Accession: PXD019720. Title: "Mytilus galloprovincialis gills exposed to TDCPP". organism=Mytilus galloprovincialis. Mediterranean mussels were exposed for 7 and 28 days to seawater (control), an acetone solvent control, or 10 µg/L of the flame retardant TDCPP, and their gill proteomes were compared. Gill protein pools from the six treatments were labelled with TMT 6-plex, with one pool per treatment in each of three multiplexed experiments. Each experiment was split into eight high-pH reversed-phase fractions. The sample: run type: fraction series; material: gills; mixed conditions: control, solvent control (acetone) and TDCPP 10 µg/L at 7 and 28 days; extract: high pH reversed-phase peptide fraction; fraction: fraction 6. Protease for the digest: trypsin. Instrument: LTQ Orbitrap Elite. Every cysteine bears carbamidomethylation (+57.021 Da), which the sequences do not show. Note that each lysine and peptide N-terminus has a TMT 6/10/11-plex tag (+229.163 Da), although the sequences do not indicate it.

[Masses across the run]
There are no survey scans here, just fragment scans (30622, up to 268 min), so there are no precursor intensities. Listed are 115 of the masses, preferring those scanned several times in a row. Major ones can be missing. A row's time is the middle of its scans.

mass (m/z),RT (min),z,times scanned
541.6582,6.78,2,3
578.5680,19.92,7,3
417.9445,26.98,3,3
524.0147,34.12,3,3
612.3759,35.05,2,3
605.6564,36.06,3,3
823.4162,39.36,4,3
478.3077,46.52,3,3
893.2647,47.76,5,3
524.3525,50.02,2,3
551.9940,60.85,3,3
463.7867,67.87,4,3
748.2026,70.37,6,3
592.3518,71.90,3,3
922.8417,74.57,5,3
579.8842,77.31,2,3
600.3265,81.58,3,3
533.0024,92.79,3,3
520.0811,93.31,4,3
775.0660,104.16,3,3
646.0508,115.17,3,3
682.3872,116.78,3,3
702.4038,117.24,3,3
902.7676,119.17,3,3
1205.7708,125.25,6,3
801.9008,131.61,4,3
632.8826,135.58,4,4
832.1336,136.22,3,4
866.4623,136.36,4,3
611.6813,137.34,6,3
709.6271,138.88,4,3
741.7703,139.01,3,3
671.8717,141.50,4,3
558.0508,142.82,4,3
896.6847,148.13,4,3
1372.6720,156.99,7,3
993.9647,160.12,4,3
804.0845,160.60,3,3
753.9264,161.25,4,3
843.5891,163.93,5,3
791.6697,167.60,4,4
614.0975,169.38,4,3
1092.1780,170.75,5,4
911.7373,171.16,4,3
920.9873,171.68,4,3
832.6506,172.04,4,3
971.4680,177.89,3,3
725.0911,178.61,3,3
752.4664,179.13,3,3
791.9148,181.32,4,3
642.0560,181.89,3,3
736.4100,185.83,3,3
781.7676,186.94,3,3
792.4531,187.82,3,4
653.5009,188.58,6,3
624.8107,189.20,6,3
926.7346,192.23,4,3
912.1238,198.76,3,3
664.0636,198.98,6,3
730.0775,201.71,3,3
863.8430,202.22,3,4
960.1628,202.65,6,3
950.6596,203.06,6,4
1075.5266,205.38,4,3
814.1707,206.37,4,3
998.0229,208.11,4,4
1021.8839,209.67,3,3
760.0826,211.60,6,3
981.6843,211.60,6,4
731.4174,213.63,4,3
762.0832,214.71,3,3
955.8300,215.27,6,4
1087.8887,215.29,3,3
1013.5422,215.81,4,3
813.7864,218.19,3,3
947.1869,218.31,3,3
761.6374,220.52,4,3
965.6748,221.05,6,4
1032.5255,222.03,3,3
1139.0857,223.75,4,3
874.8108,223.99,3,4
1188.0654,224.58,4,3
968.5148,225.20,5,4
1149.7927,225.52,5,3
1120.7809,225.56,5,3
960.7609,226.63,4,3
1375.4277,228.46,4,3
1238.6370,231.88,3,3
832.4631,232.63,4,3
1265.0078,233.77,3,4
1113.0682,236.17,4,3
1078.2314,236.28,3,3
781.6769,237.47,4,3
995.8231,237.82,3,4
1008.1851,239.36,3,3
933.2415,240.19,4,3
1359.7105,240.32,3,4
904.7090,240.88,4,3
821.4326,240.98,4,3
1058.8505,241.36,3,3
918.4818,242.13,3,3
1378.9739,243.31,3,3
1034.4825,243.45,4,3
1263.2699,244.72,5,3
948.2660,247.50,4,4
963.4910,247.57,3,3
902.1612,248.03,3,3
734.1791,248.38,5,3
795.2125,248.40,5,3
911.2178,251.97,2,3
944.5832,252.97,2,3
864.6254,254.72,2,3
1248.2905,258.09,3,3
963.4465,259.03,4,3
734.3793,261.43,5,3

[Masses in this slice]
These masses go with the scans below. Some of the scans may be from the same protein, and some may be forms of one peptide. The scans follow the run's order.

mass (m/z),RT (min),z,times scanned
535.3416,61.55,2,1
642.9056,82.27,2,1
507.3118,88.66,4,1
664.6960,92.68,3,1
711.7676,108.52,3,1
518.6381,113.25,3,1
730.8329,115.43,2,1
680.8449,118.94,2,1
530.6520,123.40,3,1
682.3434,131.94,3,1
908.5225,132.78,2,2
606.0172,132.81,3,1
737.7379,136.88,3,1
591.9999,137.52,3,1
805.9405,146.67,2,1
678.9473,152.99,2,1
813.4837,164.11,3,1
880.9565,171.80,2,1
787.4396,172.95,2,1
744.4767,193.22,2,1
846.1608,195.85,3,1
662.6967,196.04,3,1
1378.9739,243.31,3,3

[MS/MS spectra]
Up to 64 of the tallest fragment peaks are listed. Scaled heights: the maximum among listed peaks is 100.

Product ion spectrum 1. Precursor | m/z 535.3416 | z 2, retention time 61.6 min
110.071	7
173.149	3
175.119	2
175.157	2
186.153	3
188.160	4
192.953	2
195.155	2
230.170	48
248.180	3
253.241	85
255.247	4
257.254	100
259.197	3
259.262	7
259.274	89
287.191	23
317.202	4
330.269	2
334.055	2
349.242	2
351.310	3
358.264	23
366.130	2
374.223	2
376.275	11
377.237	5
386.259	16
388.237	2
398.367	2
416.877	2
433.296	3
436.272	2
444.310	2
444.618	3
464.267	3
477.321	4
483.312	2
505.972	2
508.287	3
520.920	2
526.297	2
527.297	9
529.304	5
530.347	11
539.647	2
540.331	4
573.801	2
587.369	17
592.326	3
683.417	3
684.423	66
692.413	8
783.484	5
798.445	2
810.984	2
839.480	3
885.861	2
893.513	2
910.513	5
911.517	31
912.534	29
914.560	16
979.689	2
ID: GVPGPGK (prob. 0.99)
Peaks accounted for:
y1: 376.28
y2: 433.30
y3: 530.35
y4: 587.37
y5: 684.42
y6: 783.48
b1: 287.19
b2: 386.26
b3: 483.31
b4: 540.33
a1: 259.20
a2: 358.26
cleaved tag: 230.17

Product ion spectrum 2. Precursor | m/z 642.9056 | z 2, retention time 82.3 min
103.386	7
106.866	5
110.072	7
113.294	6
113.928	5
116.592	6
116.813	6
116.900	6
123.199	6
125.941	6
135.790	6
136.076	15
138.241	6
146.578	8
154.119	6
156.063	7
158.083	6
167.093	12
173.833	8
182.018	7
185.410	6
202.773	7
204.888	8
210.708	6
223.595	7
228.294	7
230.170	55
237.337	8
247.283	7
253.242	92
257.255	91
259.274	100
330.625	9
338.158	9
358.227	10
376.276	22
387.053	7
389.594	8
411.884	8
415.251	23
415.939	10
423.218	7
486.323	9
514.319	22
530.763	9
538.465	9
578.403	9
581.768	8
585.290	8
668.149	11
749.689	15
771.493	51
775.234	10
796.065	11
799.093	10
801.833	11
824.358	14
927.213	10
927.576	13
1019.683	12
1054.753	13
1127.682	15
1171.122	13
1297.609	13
ID: QGVPANLK (prob. 0.80)
Peaks accounted for:
y1: 376.28
y5: 771.49
y7: 927.58
b1: 358.23
b2: 415.25
b3: 514.32
a3: 486.32
cleaved tag: 230.17

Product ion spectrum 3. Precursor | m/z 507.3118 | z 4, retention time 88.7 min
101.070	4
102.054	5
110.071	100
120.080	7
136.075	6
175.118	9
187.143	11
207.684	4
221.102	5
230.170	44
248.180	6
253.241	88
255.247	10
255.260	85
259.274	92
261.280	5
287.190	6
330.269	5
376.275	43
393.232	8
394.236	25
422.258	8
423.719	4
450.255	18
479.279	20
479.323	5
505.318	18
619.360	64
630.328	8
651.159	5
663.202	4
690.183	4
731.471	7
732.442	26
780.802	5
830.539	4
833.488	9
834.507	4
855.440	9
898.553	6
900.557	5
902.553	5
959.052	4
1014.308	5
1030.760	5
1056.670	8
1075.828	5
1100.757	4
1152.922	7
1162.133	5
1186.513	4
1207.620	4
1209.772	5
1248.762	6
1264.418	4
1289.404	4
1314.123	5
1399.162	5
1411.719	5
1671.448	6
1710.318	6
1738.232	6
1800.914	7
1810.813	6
ID: LKQVEHTLNEK (prob. 0.99)
Peaks accounted for:
y1: 376.28
y2: 505.32
y3: 619.36
y4: 732.44
y5: 833.49
b5: 1056.67
imm(Q): 101.07
imm(E): 102.05
imm(H): 110.07
cleaved tag: 230.17

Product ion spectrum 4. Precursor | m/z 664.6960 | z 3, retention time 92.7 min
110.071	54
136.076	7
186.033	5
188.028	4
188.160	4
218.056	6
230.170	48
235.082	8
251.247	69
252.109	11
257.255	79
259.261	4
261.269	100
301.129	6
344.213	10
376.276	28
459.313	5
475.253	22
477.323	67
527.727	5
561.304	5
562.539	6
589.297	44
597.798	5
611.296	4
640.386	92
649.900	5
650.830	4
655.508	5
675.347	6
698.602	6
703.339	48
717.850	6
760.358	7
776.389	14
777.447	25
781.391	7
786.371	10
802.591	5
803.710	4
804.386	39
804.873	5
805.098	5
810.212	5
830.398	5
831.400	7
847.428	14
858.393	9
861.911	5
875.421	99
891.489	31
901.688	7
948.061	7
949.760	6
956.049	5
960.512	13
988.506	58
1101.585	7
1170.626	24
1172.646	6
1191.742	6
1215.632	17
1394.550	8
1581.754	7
ID: GGMNNTALINHYTK (prob. 0.99)
Peaks accounted for:
y1: 376.28
y2: 477.32
y3: 640.39
y4: 777.45
y5: 891.49
b2: 344.21
b3: 475.25
b4: 589.30
b5: 703.34
b6: 804.39
b7: 875.42
b8: 988.51
b9: 1101.59
b10: 1215.63
y2-H2O: 459.31
b6-H2O: 786.37
b7-NH3: 858.39
a4: 561.30
a5: 675.35
a6: 776.39
a7: 847.43
a8: 960.51
internal NH: 252.11
internal HY: 301.13
imm(H): 110.07
imm(Y): 136.08
cleaved tag: 230.17

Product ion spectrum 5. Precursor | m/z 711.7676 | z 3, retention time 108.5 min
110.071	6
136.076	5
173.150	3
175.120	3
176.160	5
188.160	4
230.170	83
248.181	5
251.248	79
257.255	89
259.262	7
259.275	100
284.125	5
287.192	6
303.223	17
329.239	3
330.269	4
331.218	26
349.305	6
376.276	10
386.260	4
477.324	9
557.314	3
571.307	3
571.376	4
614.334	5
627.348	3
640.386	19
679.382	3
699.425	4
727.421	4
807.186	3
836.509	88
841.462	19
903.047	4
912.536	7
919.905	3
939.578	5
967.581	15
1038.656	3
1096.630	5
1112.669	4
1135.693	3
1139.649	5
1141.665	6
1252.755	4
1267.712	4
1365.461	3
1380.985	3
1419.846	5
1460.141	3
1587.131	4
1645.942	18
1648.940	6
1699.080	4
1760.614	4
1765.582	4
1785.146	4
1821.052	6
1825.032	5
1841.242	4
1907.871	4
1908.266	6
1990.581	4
ID: TPEGINVKPVYTK (prob. 0.99)
Peaks accounted for:
y1: 376.28
y2: 477.32
y3: 640.39
y5: 836.51
b1: 331.22
b3: 557.31
b4: 614.33
b5: 727.42
b6: 841.46
a1: 303.22
a5: 699.43
internal PEG: 284.13
internal NVK: 571.38
imm(Y): 136.08
cleaved tag: 230.17

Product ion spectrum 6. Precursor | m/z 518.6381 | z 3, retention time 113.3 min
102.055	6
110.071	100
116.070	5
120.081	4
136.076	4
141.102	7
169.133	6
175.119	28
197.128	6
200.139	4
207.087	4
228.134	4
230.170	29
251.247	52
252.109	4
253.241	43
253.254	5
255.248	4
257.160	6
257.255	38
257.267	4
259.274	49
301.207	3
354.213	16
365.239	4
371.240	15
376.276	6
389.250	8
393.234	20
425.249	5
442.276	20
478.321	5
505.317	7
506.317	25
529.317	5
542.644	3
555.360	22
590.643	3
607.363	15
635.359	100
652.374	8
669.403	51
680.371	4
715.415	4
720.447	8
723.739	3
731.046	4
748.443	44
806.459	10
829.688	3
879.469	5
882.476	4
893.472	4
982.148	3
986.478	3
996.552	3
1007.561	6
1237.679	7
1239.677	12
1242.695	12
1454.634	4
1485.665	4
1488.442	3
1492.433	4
ID: YIELHNLAPVR (prob. 0.99)
Peaks accounted for:
y1: 175.12
y3: 371.24
y4: 442.28
y5: 555.36
y6: 669.40
y7: 806.46
b1: 393.23
b2: 506.32
b3: 635.36
b4: 748.44
y2-NH3: 257.16
y3-NH3: 354.21
y4-NH3: 425.25
y6-NH3: 652.37
a1: 365.24
a2: 478.32
a3: 607.36
a4: 720.45
internal PV-CO: 169.13
internal PV: 197.13
internal NL-CO: 200.14
internal NL: 228.13
internal HN: 252.11
imm(E): 102.06
imm(H): 110.07
imm(Y): 136.08
cleaved tag: 230.17

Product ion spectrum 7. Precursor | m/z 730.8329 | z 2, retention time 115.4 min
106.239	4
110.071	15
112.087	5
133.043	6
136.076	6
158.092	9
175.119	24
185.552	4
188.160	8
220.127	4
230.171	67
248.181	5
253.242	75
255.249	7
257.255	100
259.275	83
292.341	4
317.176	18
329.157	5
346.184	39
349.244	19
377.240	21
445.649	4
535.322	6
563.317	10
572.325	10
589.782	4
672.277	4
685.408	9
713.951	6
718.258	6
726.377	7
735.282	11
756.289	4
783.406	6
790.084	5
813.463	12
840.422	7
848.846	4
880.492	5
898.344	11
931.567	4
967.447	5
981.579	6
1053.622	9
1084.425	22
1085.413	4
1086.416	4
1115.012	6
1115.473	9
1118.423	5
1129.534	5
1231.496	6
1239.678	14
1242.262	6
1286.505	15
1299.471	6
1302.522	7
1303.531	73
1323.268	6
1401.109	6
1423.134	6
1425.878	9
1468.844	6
ID: FWYGGCDGNR (prob. 0.99)
Peaks accounted for:
y1: 175.12
y3: 346.18
y7: 735.28
y8: 898.34
y9: 1084.43
b1: 377.24
b2: 563.32
b3: 726.38
b4: 783.41
b5: 840.42
b7: 1115.47
y1-NH3: 158.09
y3-NH3: 329.16
y7-NH3: 718.26
a1: 349.24
a2: 535.32
imm(R-NH3): 112.09
imm(C(cam)): 133.04
imm(Y): 136.08
cleaved tag: 230.17

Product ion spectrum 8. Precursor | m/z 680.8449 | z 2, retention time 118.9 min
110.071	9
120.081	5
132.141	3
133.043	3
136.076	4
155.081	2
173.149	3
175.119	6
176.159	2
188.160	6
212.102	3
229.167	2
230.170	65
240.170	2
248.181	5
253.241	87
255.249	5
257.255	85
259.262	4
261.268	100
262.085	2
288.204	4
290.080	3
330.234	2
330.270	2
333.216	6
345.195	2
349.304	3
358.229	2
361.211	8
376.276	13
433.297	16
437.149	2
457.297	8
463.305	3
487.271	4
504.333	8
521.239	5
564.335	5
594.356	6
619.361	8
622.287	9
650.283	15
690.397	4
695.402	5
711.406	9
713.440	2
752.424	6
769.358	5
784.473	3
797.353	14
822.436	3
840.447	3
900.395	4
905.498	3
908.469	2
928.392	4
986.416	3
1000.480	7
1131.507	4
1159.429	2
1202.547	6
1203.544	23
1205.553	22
ID: MCEFMGK (prob. 0.99)
Peaks accounted for:
y1: 376.28
y2: 433.30
y3: 564.34
y4: 711.41
y5: 840.45
y6: 1000.48
b1: 361.21
b2: 521.24
b3: 650.28
b4: 797.35
b5: 928.39
y5-H2O: 822.44
a1: 333.22
a3: 622.29
a4: 769.36
a5: 900.40
imm(F): 120.08
imm(C(cam)): 133.04
cleaved tag: 230.17

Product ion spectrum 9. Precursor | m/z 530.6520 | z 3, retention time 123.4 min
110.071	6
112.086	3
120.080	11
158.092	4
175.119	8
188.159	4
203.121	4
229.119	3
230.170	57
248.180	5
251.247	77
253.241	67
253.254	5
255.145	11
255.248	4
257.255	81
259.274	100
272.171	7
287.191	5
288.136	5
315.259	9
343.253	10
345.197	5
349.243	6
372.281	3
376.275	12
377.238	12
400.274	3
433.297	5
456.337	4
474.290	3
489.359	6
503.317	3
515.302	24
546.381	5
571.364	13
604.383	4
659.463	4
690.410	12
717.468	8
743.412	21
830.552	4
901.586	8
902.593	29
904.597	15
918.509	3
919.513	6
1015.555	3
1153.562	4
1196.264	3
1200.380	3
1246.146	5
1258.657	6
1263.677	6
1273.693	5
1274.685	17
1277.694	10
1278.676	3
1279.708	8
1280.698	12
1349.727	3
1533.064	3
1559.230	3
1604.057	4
ID: GLDIDKFAPR (prob. 0.90)
Peaks accounted for:
y1: 175.12
y2: 272.17
b1: 287.19
b2: 400.27
b3: 515.30
b5: 743.41
y1-NH3: 158.09
y2-NH3: 255.15
a2: 372.28
imm(R-NH3): 112.09
imm(F): 120.08
cleaved tag: 230.17

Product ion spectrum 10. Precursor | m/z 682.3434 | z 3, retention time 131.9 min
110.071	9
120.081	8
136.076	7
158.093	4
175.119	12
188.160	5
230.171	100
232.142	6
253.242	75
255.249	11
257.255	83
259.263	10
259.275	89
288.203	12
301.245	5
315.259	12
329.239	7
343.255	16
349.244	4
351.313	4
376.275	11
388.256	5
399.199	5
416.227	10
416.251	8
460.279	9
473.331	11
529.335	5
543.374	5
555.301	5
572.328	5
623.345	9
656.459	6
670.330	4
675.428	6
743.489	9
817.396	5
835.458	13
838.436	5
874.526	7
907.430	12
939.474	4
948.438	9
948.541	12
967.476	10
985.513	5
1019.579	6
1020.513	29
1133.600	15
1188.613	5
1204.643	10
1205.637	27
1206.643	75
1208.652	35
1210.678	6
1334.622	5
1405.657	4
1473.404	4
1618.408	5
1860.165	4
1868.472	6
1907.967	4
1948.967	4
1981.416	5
ID: VMYAGSELMFDRPGSR (prob. 0.90)
Peaks accounted for:
y1: 175.12
y4: 416.23
y5: 572.33
b1: 329.24
b2: 460.28
b3: 623.35
b6: 838.44
b7: 967.48
y1-NH3: 158.09
y4-NH3: 399.20
y5-NH3: 555.30
y6-NH3: 670.33
y7-NH3: 817.40
y8-NH3: 948.44
y12-NH3: 1334.62
y13-NH3: 1405.66
a1: 301.25
imm(F): 120.08
imm(Y): 136.08
cleaved tag: 230.17

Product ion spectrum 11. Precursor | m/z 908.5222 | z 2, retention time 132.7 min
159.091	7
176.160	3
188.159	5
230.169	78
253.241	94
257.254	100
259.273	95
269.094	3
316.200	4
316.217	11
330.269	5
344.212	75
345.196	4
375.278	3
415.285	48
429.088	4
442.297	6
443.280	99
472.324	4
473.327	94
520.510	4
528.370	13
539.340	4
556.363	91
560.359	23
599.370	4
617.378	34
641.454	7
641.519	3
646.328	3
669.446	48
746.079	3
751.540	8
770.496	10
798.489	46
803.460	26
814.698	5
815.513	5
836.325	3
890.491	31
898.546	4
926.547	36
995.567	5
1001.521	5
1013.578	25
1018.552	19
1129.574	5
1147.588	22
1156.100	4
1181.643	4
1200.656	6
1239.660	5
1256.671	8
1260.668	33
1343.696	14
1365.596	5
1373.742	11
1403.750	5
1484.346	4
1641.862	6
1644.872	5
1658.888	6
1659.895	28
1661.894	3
ID: NVIIEQSWGSPK (prob. 0.99)
Peaks accounted for:
y2: 473.33
y3: 560.36
y4: 617.38
y5: 803.46
y6: 890.49
y7: 1018.55
y8: 1147.59
y9: 1260.67
b1: 344.21
b2: 443.28
b3: 556.36
b4: 669.45
b5: 798.49
b6: 926.55
b7: 1013.58
b9: 1256.67
y4-H2O: 599.37
y7-NH3: 1001.52
y8-H2O: 1129.57
b3-NH3: 539.34
b7-H2O: 995.57
b8-H2O: 1181.64
b9-NH3: 1239.66
a1: 316.22
a2: 415.29
a3: 528.37
a4: 641.45
a5: 770.50
a6: 898.55
imm(W): 159.09
cleaved tag: 230.17

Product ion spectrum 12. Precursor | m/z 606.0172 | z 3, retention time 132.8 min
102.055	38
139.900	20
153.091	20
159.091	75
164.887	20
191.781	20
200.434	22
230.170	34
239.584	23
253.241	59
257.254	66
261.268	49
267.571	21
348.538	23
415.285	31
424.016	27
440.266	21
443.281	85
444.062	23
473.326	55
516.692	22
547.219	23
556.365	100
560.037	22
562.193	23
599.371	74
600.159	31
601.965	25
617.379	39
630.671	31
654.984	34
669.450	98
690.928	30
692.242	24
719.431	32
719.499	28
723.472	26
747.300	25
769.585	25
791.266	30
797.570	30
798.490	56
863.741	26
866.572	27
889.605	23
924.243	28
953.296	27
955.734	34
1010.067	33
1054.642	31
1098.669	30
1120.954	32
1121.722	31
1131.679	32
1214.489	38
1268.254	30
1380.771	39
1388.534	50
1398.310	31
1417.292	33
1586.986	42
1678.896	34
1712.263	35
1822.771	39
The same neutral mass as scan 11, in a different charge state and at about the same time. The peaks in common include scan 11's b2, b3, b4, b5, y2 and y4.
ID: NVIIEQSWGSPK (prob. 0.99)
Peaks accounted for:
y2: 473.33
y4: 617.38
b2: 443.28
b3: 556.37
b4: 669.45
b5: 798.49
y4-H2O: 599.37
a2: 415.29
imm(E): 102.06
imm(W): 159.09
cleaved tag: 230.17

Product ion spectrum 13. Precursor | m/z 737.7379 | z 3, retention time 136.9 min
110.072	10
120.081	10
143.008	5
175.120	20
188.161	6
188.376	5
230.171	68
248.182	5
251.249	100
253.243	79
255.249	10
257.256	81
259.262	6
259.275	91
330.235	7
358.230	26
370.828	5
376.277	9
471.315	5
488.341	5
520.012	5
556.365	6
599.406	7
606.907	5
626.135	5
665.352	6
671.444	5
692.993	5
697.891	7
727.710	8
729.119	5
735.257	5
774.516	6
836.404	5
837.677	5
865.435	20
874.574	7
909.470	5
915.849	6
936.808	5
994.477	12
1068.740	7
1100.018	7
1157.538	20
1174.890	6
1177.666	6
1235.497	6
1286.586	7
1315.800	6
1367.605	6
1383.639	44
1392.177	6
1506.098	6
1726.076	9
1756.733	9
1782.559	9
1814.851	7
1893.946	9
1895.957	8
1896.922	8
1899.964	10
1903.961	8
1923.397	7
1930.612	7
ID: QLKPEYEQLGNFMR (prob. 0.99)
Peaks accounted for:
y1: 175.12
y7: 865.44
y8: 994.48
y9: 1157.54
y10: 1286.59
y11: 1383.64
b1: 358.23
b2: 471.32
a1: 330.24
imm(F): 120.08
cleaved tag: 230.17

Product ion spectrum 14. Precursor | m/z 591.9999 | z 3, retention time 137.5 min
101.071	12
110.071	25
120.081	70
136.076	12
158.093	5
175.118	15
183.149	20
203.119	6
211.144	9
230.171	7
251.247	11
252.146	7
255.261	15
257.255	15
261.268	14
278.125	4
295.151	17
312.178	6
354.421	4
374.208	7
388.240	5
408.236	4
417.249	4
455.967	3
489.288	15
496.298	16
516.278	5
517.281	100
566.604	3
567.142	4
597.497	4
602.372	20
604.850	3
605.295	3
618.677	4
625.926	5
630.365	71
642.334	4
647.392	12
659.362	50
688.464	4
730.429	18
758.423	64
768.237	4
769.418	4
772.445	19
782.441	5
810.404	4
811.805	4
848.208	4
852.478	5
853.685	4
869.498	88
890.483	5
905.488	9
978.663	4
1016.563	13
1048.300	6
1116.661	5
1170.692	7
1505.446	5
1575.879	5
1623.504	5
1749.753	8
ID: GTEIQFPIYAIHR (prob. 0.99)
Peaks accounted for:
y1: 175.12
y2: 312.18
y4: 496.30
y5: 659.36
y6: 772.45
y7: 869.50
y8: 1016.56
b2: 388.24
b3: 517.28
b4: 630.37
b5: 758.42
b6: 905.49
y1-NH3: 158.09
y2-NH3: 295.15
y3-NH3: 408.24
y5-NH3: 642.33
y7-NH3: 852.48
a3: 489.29
a4: 602.37
a5: 730.43
internal PI-CO: 183.15
internal PI: 211.14
internal PIY: 374.21
imm(Q): 101.07
imm(H): 110.07
imm(F): 120.08
imm(Y): 136.08
cleaved tag: 230.17

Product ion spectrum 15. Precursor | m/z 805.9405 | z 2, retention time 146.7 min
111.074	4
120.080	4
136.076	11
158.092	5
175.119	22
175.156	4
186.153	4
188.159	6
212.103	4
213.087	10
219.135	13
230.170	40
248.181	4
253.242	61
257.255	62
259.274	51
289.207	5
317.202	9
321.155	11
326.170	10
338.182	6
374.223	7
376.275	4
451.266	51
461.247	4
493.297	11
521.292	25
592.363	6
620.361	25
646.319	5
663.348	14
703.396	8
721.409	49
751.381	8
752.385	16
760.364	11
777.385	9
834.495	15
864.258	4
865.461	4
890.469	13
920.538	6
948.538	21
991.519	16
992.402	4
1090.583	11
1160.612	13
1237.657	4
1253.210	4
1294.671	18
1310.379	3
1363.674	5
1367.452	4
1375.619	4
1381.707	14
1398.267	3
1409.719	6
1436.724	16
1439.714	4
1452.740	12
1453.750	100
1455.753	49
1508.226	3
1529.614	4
ID: SGFVTLNPDLYR (prob. 0.99)
Peaks accounted for:
y1: 175.12
y2: 338.18
y3: 451.27
y5: 663.35
y6: 777.39
y7: 890.47
y8: 991.52
y9: 1090.58
y10: 1237.66
y11: 1294.67
b1: 317.20
b2: 374.22
b3: 521.29
b4: 620.36
b5: 721.41
b6: 834.50
b7: 948.54
b9: 1160.61
y1-NH3: 158.09
y2-NH3: 321.16
y5-NH3: 646.32
y6-NH3: 760.36
b5-H2O: 703.40
a1: 289.21
a3: 493.30
a4: 592.36
a7: 920.54
internal NP: 212.10
internal PD: 213.09
internal PDL: 326.17
imm(F): 120.08
imm(Y): 136.08
cleaved tag: 230.17

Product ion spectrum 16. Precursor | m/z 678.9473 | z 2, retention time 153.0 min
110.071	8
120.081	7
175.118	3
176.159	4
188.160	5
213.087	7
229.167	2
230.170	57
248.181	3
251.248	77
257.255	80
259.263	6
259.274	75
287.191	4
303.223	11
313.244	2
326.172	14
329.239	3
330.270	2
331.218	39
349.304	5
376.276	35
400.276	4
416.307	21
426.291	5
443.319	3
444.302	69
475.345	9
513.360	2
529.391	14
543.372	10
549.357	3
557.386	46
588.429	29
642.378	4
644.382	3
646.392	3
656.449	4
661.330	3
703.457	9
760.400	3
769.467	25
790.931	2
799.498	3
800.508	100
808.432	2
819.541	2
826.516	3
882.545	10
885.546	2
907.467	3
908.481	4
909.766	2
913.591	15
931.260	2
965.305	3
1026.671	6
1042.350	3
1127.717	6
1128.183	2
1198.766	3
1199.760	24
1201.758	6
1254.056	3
ID: TLIPDLVK (prob. 0.99)
Peaks accounted for:
y1: 376.28
y2: 475.35
y3: 588.43
y4: 703.46
y5: 800.51
y6: 913.59
y7: 1026.67
b1: 331.22
b2: 444.30
b3: 557.39
b5: 769.47
b6: 882.55
b2-H2O: 426.29
a1: 303.22
a2: 416.31
a3: 529.39
internal PD: 213.09
internal IPD: 326.17
cleaved tag: 230.17

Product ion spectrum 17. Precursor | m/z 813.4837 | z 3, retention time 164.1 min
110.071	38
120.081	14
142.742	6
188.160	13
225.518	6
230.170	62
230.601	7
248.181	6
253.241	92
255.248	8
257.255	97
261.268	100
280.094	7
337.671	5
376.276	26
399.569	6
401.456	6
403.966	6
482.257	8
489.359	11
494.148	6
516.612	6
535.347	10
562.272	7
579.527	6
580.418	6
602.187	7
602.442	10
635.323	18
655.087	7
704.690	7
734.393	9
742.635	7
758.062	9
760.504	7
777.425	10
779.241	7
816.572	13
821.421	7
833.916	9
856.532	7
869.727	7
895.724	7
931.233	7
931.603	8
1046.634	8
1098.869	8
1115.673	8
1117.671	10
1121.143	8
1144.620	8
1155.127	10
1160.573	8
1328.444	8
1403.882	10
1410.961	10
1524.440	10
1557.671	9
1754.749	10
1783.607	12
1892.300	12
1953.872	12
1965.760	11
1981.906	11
ID: FEEVSITKDDTLLIK (prob. 0.90)
Peaks accounted for:
y1: 376.28
y2: 489.36
y3: 602.44
y5: 816.57
y6: 931.60
y7: 1046.63
y8: 1403.88
b3: 635.32
b4: 734.39
b5: 821.42
imm(F): 120.08
cleaved tag: 230.17

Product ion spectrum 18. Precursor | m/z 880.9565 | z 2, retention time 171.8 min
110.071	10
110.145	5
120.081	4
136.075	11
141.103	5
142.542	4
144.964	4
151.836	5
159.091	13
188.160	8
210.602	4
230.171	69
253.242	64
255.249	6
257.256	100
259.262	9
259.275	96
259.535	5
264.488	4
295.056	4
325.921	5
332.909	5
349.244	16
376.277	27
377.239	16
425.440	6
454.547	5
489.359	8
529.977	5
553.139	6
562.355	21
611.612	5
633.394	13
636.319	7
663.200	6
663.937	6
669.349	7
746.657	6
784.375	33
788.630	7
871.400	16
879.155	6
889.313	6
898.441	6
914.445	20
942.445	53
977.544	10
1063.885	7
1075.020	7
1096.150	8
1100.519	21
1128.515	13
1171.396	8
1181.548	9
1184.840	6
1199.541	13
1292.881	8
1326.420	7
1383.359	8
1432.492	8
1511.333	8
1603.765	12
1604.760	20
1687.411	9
ID: FYEDSAWAWK (prob. 0.99)
Peaks accounted for:
y1: 376.28
y2: 562.36
y3: 633.39
y6: 977.54
b1: 377.24
b3: 669.35
b4: 784.38
b5: 871.40
b6: 942.45
b7: 1128.52
b8: 1199.54
b8-H2O: 1181.55
a1: 349.24
a6: 914.45
imm(F): 120.08
imm(Y): 136.08
imm(W): 159.09
cleaved tag: 230.17

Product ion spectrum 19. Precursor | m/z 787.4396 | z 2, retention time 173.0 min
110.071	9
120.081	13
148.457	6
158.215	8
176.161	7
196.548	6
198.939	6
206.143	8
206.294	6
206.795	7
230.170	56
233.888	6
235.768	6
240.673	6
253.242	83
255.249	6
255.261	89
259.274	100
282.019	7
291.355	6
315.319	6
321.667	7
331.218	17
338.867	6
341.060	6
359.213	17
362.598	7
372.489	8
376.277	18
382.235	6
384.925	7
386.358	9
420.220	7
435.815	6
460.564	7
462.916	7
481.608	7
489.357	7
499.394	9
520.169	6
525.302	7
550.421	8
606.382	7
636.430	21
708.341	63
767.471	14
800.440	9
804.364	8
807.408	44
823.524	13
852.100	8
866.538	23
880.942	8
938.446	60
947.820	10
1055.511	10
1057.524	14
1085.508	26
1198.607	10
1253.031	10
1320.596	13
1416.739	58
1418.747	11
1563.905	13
ID: EFSDVMFLK (prob. 0.99)
Peaks accounted for:
y1: 376.28
y2: 489.36
y3: 636.43
y4: 767.47
y5: 866.54
b1: 359.21
b4: 708.34
b5: 807.41
b6: 938.45
b7: 1085.51
b8: 1198.61
a1: 331.22
a7: 1057.52
imm(F): 120.08
cleaved tag: 230.17

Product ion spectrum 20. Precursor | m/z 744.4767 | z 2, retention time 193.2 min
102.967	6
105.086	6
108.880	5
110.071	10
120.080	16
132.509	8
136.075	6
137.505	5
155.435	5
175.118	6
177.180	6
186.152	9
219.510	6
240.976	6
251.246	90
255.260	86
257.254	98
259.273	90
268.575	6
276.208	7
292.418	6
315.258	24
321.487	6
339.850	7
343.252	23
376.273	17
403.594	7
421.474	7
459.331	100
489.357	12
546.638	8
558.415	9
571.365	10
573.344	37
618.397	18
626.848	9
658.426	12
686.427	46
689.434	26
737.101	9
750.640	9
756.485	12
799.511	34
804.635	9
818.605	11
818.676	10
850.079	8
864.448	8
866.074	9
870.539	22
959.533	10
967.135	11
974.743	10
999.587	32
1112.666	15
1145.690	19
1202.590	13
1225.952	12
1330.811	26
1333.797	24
ID: ITELLAEIK (prob. 0.80); LLTELAELK (prob. 0.20)
Different peptides fit this precursor.
Peaks accounted for, assuming the first:
y1: 376.27
y2: 489.36
y3: 618.40
y4: 689.43
y8: 1145.69
b1: 343.25
b3: 573.34
b4: 686.43
b5: 799.51
b6: 870.54
b7: 999.59
b8: 1112.67
a1: 315.26
a4: 658.43

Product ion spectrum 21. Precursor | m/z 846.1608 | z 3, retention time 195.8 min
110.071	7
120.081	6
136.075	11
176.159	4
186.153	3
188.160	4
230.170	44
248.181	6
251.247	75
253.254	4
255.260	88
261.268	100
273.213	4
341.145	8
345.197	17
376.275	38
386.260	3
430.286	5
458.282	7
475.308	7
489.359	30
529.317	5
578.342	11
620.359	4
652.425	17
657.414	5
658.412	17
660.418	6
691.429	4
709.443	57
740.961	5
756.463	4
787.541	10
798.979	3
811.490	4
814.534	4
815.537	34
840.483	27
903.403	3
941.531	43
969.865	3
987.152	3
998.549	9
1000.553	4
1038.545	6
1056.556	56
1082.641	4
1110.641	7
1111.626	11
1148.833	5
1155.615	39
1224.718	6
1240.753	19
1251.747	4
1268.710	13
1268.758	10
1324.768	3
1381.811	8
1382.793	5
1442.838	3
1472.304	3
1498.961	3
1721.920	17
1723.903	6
ID: DLKPENLLVDTMGYLK (prob. 0.99)
Peaks accounted for:
y1: 376.28
y2: 489.36
y3: 652.43
y4: 709.44
y5: 840.48
y6: 941.53
y7: 1056.56
y9: 1268.71
y13: 1721.92
b1: 345.20
b2: 458.28
b3: 815.54
b6++: 578.34
b7: 1268.76
b8++: 691.43
b9++: 740.96
y7-H2O: 1038.55
a2: 430.29
a3: 787.54
internal PEN: 341.15
imm(Y): 136.08
cleaved tag: 230.17

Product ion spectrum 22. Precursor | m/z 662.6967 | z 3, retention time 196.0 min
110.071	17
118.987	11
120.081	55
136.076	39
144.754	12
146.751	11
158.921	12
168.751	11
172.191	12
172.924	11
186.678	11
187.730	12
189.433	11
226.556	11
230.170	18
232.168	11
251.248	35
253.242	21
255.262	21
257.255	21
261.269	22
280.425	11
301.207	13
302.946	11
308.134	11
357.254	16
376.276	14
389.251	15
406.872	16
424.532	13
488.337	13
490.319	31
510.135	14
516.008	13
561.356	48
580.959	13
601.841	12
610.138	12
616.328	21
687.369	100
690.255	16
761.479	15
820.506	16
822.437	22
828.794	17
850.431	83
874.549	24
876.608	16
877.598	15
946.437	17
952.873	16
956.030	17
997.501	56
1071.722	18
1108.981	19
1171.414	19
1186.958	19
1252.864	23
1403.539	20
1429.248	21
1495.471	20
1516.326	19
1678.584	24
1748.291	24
ID: AWEAYFVETVANK (prob. 0.99)
Peaks accounted for:
y1: 376.28
y2: 490.32
y3: 561.36
y5: 761.48
b1: 301.21
b3: 616.33
b4: 687.37
b5: 850.43
b6: 997.50
a5: 822.44
imm(F): 120.08
imm(Y): 136.08
cleaved tag: 230.17

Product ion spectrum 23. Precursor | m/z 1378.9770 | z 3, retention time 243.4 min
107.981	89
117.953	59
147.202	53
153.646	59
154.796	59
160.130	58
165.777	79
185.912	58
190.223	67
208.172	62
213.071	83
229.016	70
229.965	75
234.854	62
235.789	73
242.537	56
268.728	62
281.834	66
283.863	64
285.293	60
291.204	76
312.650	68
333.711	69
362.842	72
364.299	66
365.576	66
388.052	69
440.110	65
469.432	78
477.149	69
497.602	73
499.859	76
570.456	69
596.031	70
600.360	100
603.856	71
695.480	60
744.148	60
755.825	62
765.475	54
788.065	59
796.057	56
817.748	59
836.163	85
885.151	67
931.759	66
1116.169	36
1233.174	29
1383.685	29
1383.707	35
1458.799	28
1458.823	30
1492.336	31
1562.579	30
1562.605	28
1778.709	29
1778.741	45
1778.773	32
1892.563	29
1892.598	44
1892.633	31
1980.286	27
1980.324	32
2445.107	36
ID: none found

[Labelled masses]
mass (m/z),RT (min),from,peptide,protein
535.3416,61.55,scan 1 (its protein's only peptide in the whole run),GVPGPGK,Sperm-tail PG-rich repeat-containing protein 2 (A0A8B6CR00) (rests on one peptide)
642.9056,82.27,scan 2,QGVPANLK (uncertain),"CD109 antigen (A0A8B6GYA0), if the peptide is right"
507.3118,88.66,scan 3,LKQVEHTLNEK,cAMP-dependent protein kinase (A0A8B6GI48)
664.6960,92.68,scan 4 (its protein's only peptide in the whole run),GGMNNTALINHYTK,"4-hydroxy-2-oxoglutarate aldolase, mitochondrial (A0A8B6FW84) (rests on one peptide)"
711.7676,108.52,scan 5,TPEGINVKPVYTK,methylmalonyl-CoA mutase (A0A8B6HIH7)
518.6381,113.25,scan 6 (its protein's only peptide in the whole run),YIELHNLAPVR,MSP domain-containing protein (A0A8B6GKV7) (rests on one peptide)
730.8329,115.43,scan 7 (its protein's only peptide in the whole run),FWYGGCDGNR,galactosylgalactosylxylosylprotein 3-beta-glucuronosyltransferase (A0A8B6EC82) (rests on one peptide)
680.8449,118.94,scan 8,MCEFMGK,Dienelactone hydrolase domain-containing protein (A0A8B6H4D2)
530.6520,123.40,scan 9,GLDIDKFAPR,methylmalonyl-CoA mutase (A0A8B6HIH7)
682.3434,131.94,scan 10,VMYAGSELMFDRPGSR,CD109 antigen (A0A8B6GYA0)
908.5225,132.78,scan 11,NVIIEQSWGSPK,Chaperonin GroEL (A0A8B6GSX9)
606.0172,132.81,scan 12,NVIIEQSWGSPK,Chaperonin GroEL (A0A8B6GSX9)
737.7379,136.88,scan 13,QLKPEYEQLGNFMR,Uncharacterized protein (A0A8B6E764)
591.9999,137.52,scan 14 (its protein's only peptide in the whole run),GTEIQFPIYAIHR,Uncharacterized protein (A0A8B6ETQ0) (rests on one peptide)
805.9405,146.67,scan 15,SGFVTLNPDLYR,Dienelactone hydrolase domain-containing protein (A0A8B6H4D2)
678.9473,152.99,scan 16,TLIPDLVK,methylmalonyl-CoA mutase (A0A8B6HIH7)
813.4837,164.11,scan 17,FEEVSITKDDTLLIK,Chaperonin GroEL (A0A8B6GSX9)
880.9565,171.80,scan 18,FYEDSAWAWK,CD109 antigen (A0A8B6GYA0)
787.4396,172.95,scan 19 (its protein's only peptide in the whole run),EFSDVMFLK,Thioredoxin (A0A8B6HLR6) (rests on one peptide)
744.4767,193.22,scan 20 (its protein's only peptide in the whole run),ITELLAEIK (uncertain),"Myosin V (A0A8B6GVY3), if the peptide is right (rests on one peptide)"
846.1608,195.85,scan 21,DLKPENLLVDTMGYLK,cAMP-dependent protein kinase (A0A8B6GI48)
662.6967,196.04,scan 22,AWEAYFVETVANK,Uncharacterized protein (A0A8B6E764)
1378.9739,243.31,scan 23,unknown,-

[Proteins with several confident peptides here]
- Scans 3 and 21: 2 peptides of cAMP-dependent protein kinase (MGAL_10B009927, A0A8B6GI48). These scans cover residues 147-157 and 231-246 of its 415 residues.
- Scans 5, 9 and 16: 3 peptides of methylmalonyl-CoA mutase (MGAL_10B076692, A0A8B6HIH7). These scans cover residues 58-70, 290-299 and 675-682 of its 746 residues.
- Scans 8 and 15: 2 peptides of Dienelactone hydrolase domain-containing protein (MGAL_10B081397, A0A8B6H4D2). These scans cover residues 326-337 and 548-554 of its 557 residues.
- Scans 10 and 18: 2 peptides of CD109 antigen (MGAL_10B009140, A0A8B6GYA0). These scans cover residues 77-92 and 751-760 of its 1589 residues. Scan 2 may belong here too.
- Scans 11, 12 and 17: 2 peptides of Chaperonin GroEL (MGAL_10B065034, A0A8B6GSX9). These scans cover residues 59-70 and 343-357 of its 541 residues.
- Scans 13 and 22: 2 peptides of Uncharacterized protein (MGAL_10B000692, A0A8B6E764). These scans cover residues 276-289 and 347-359 of its 361 residues.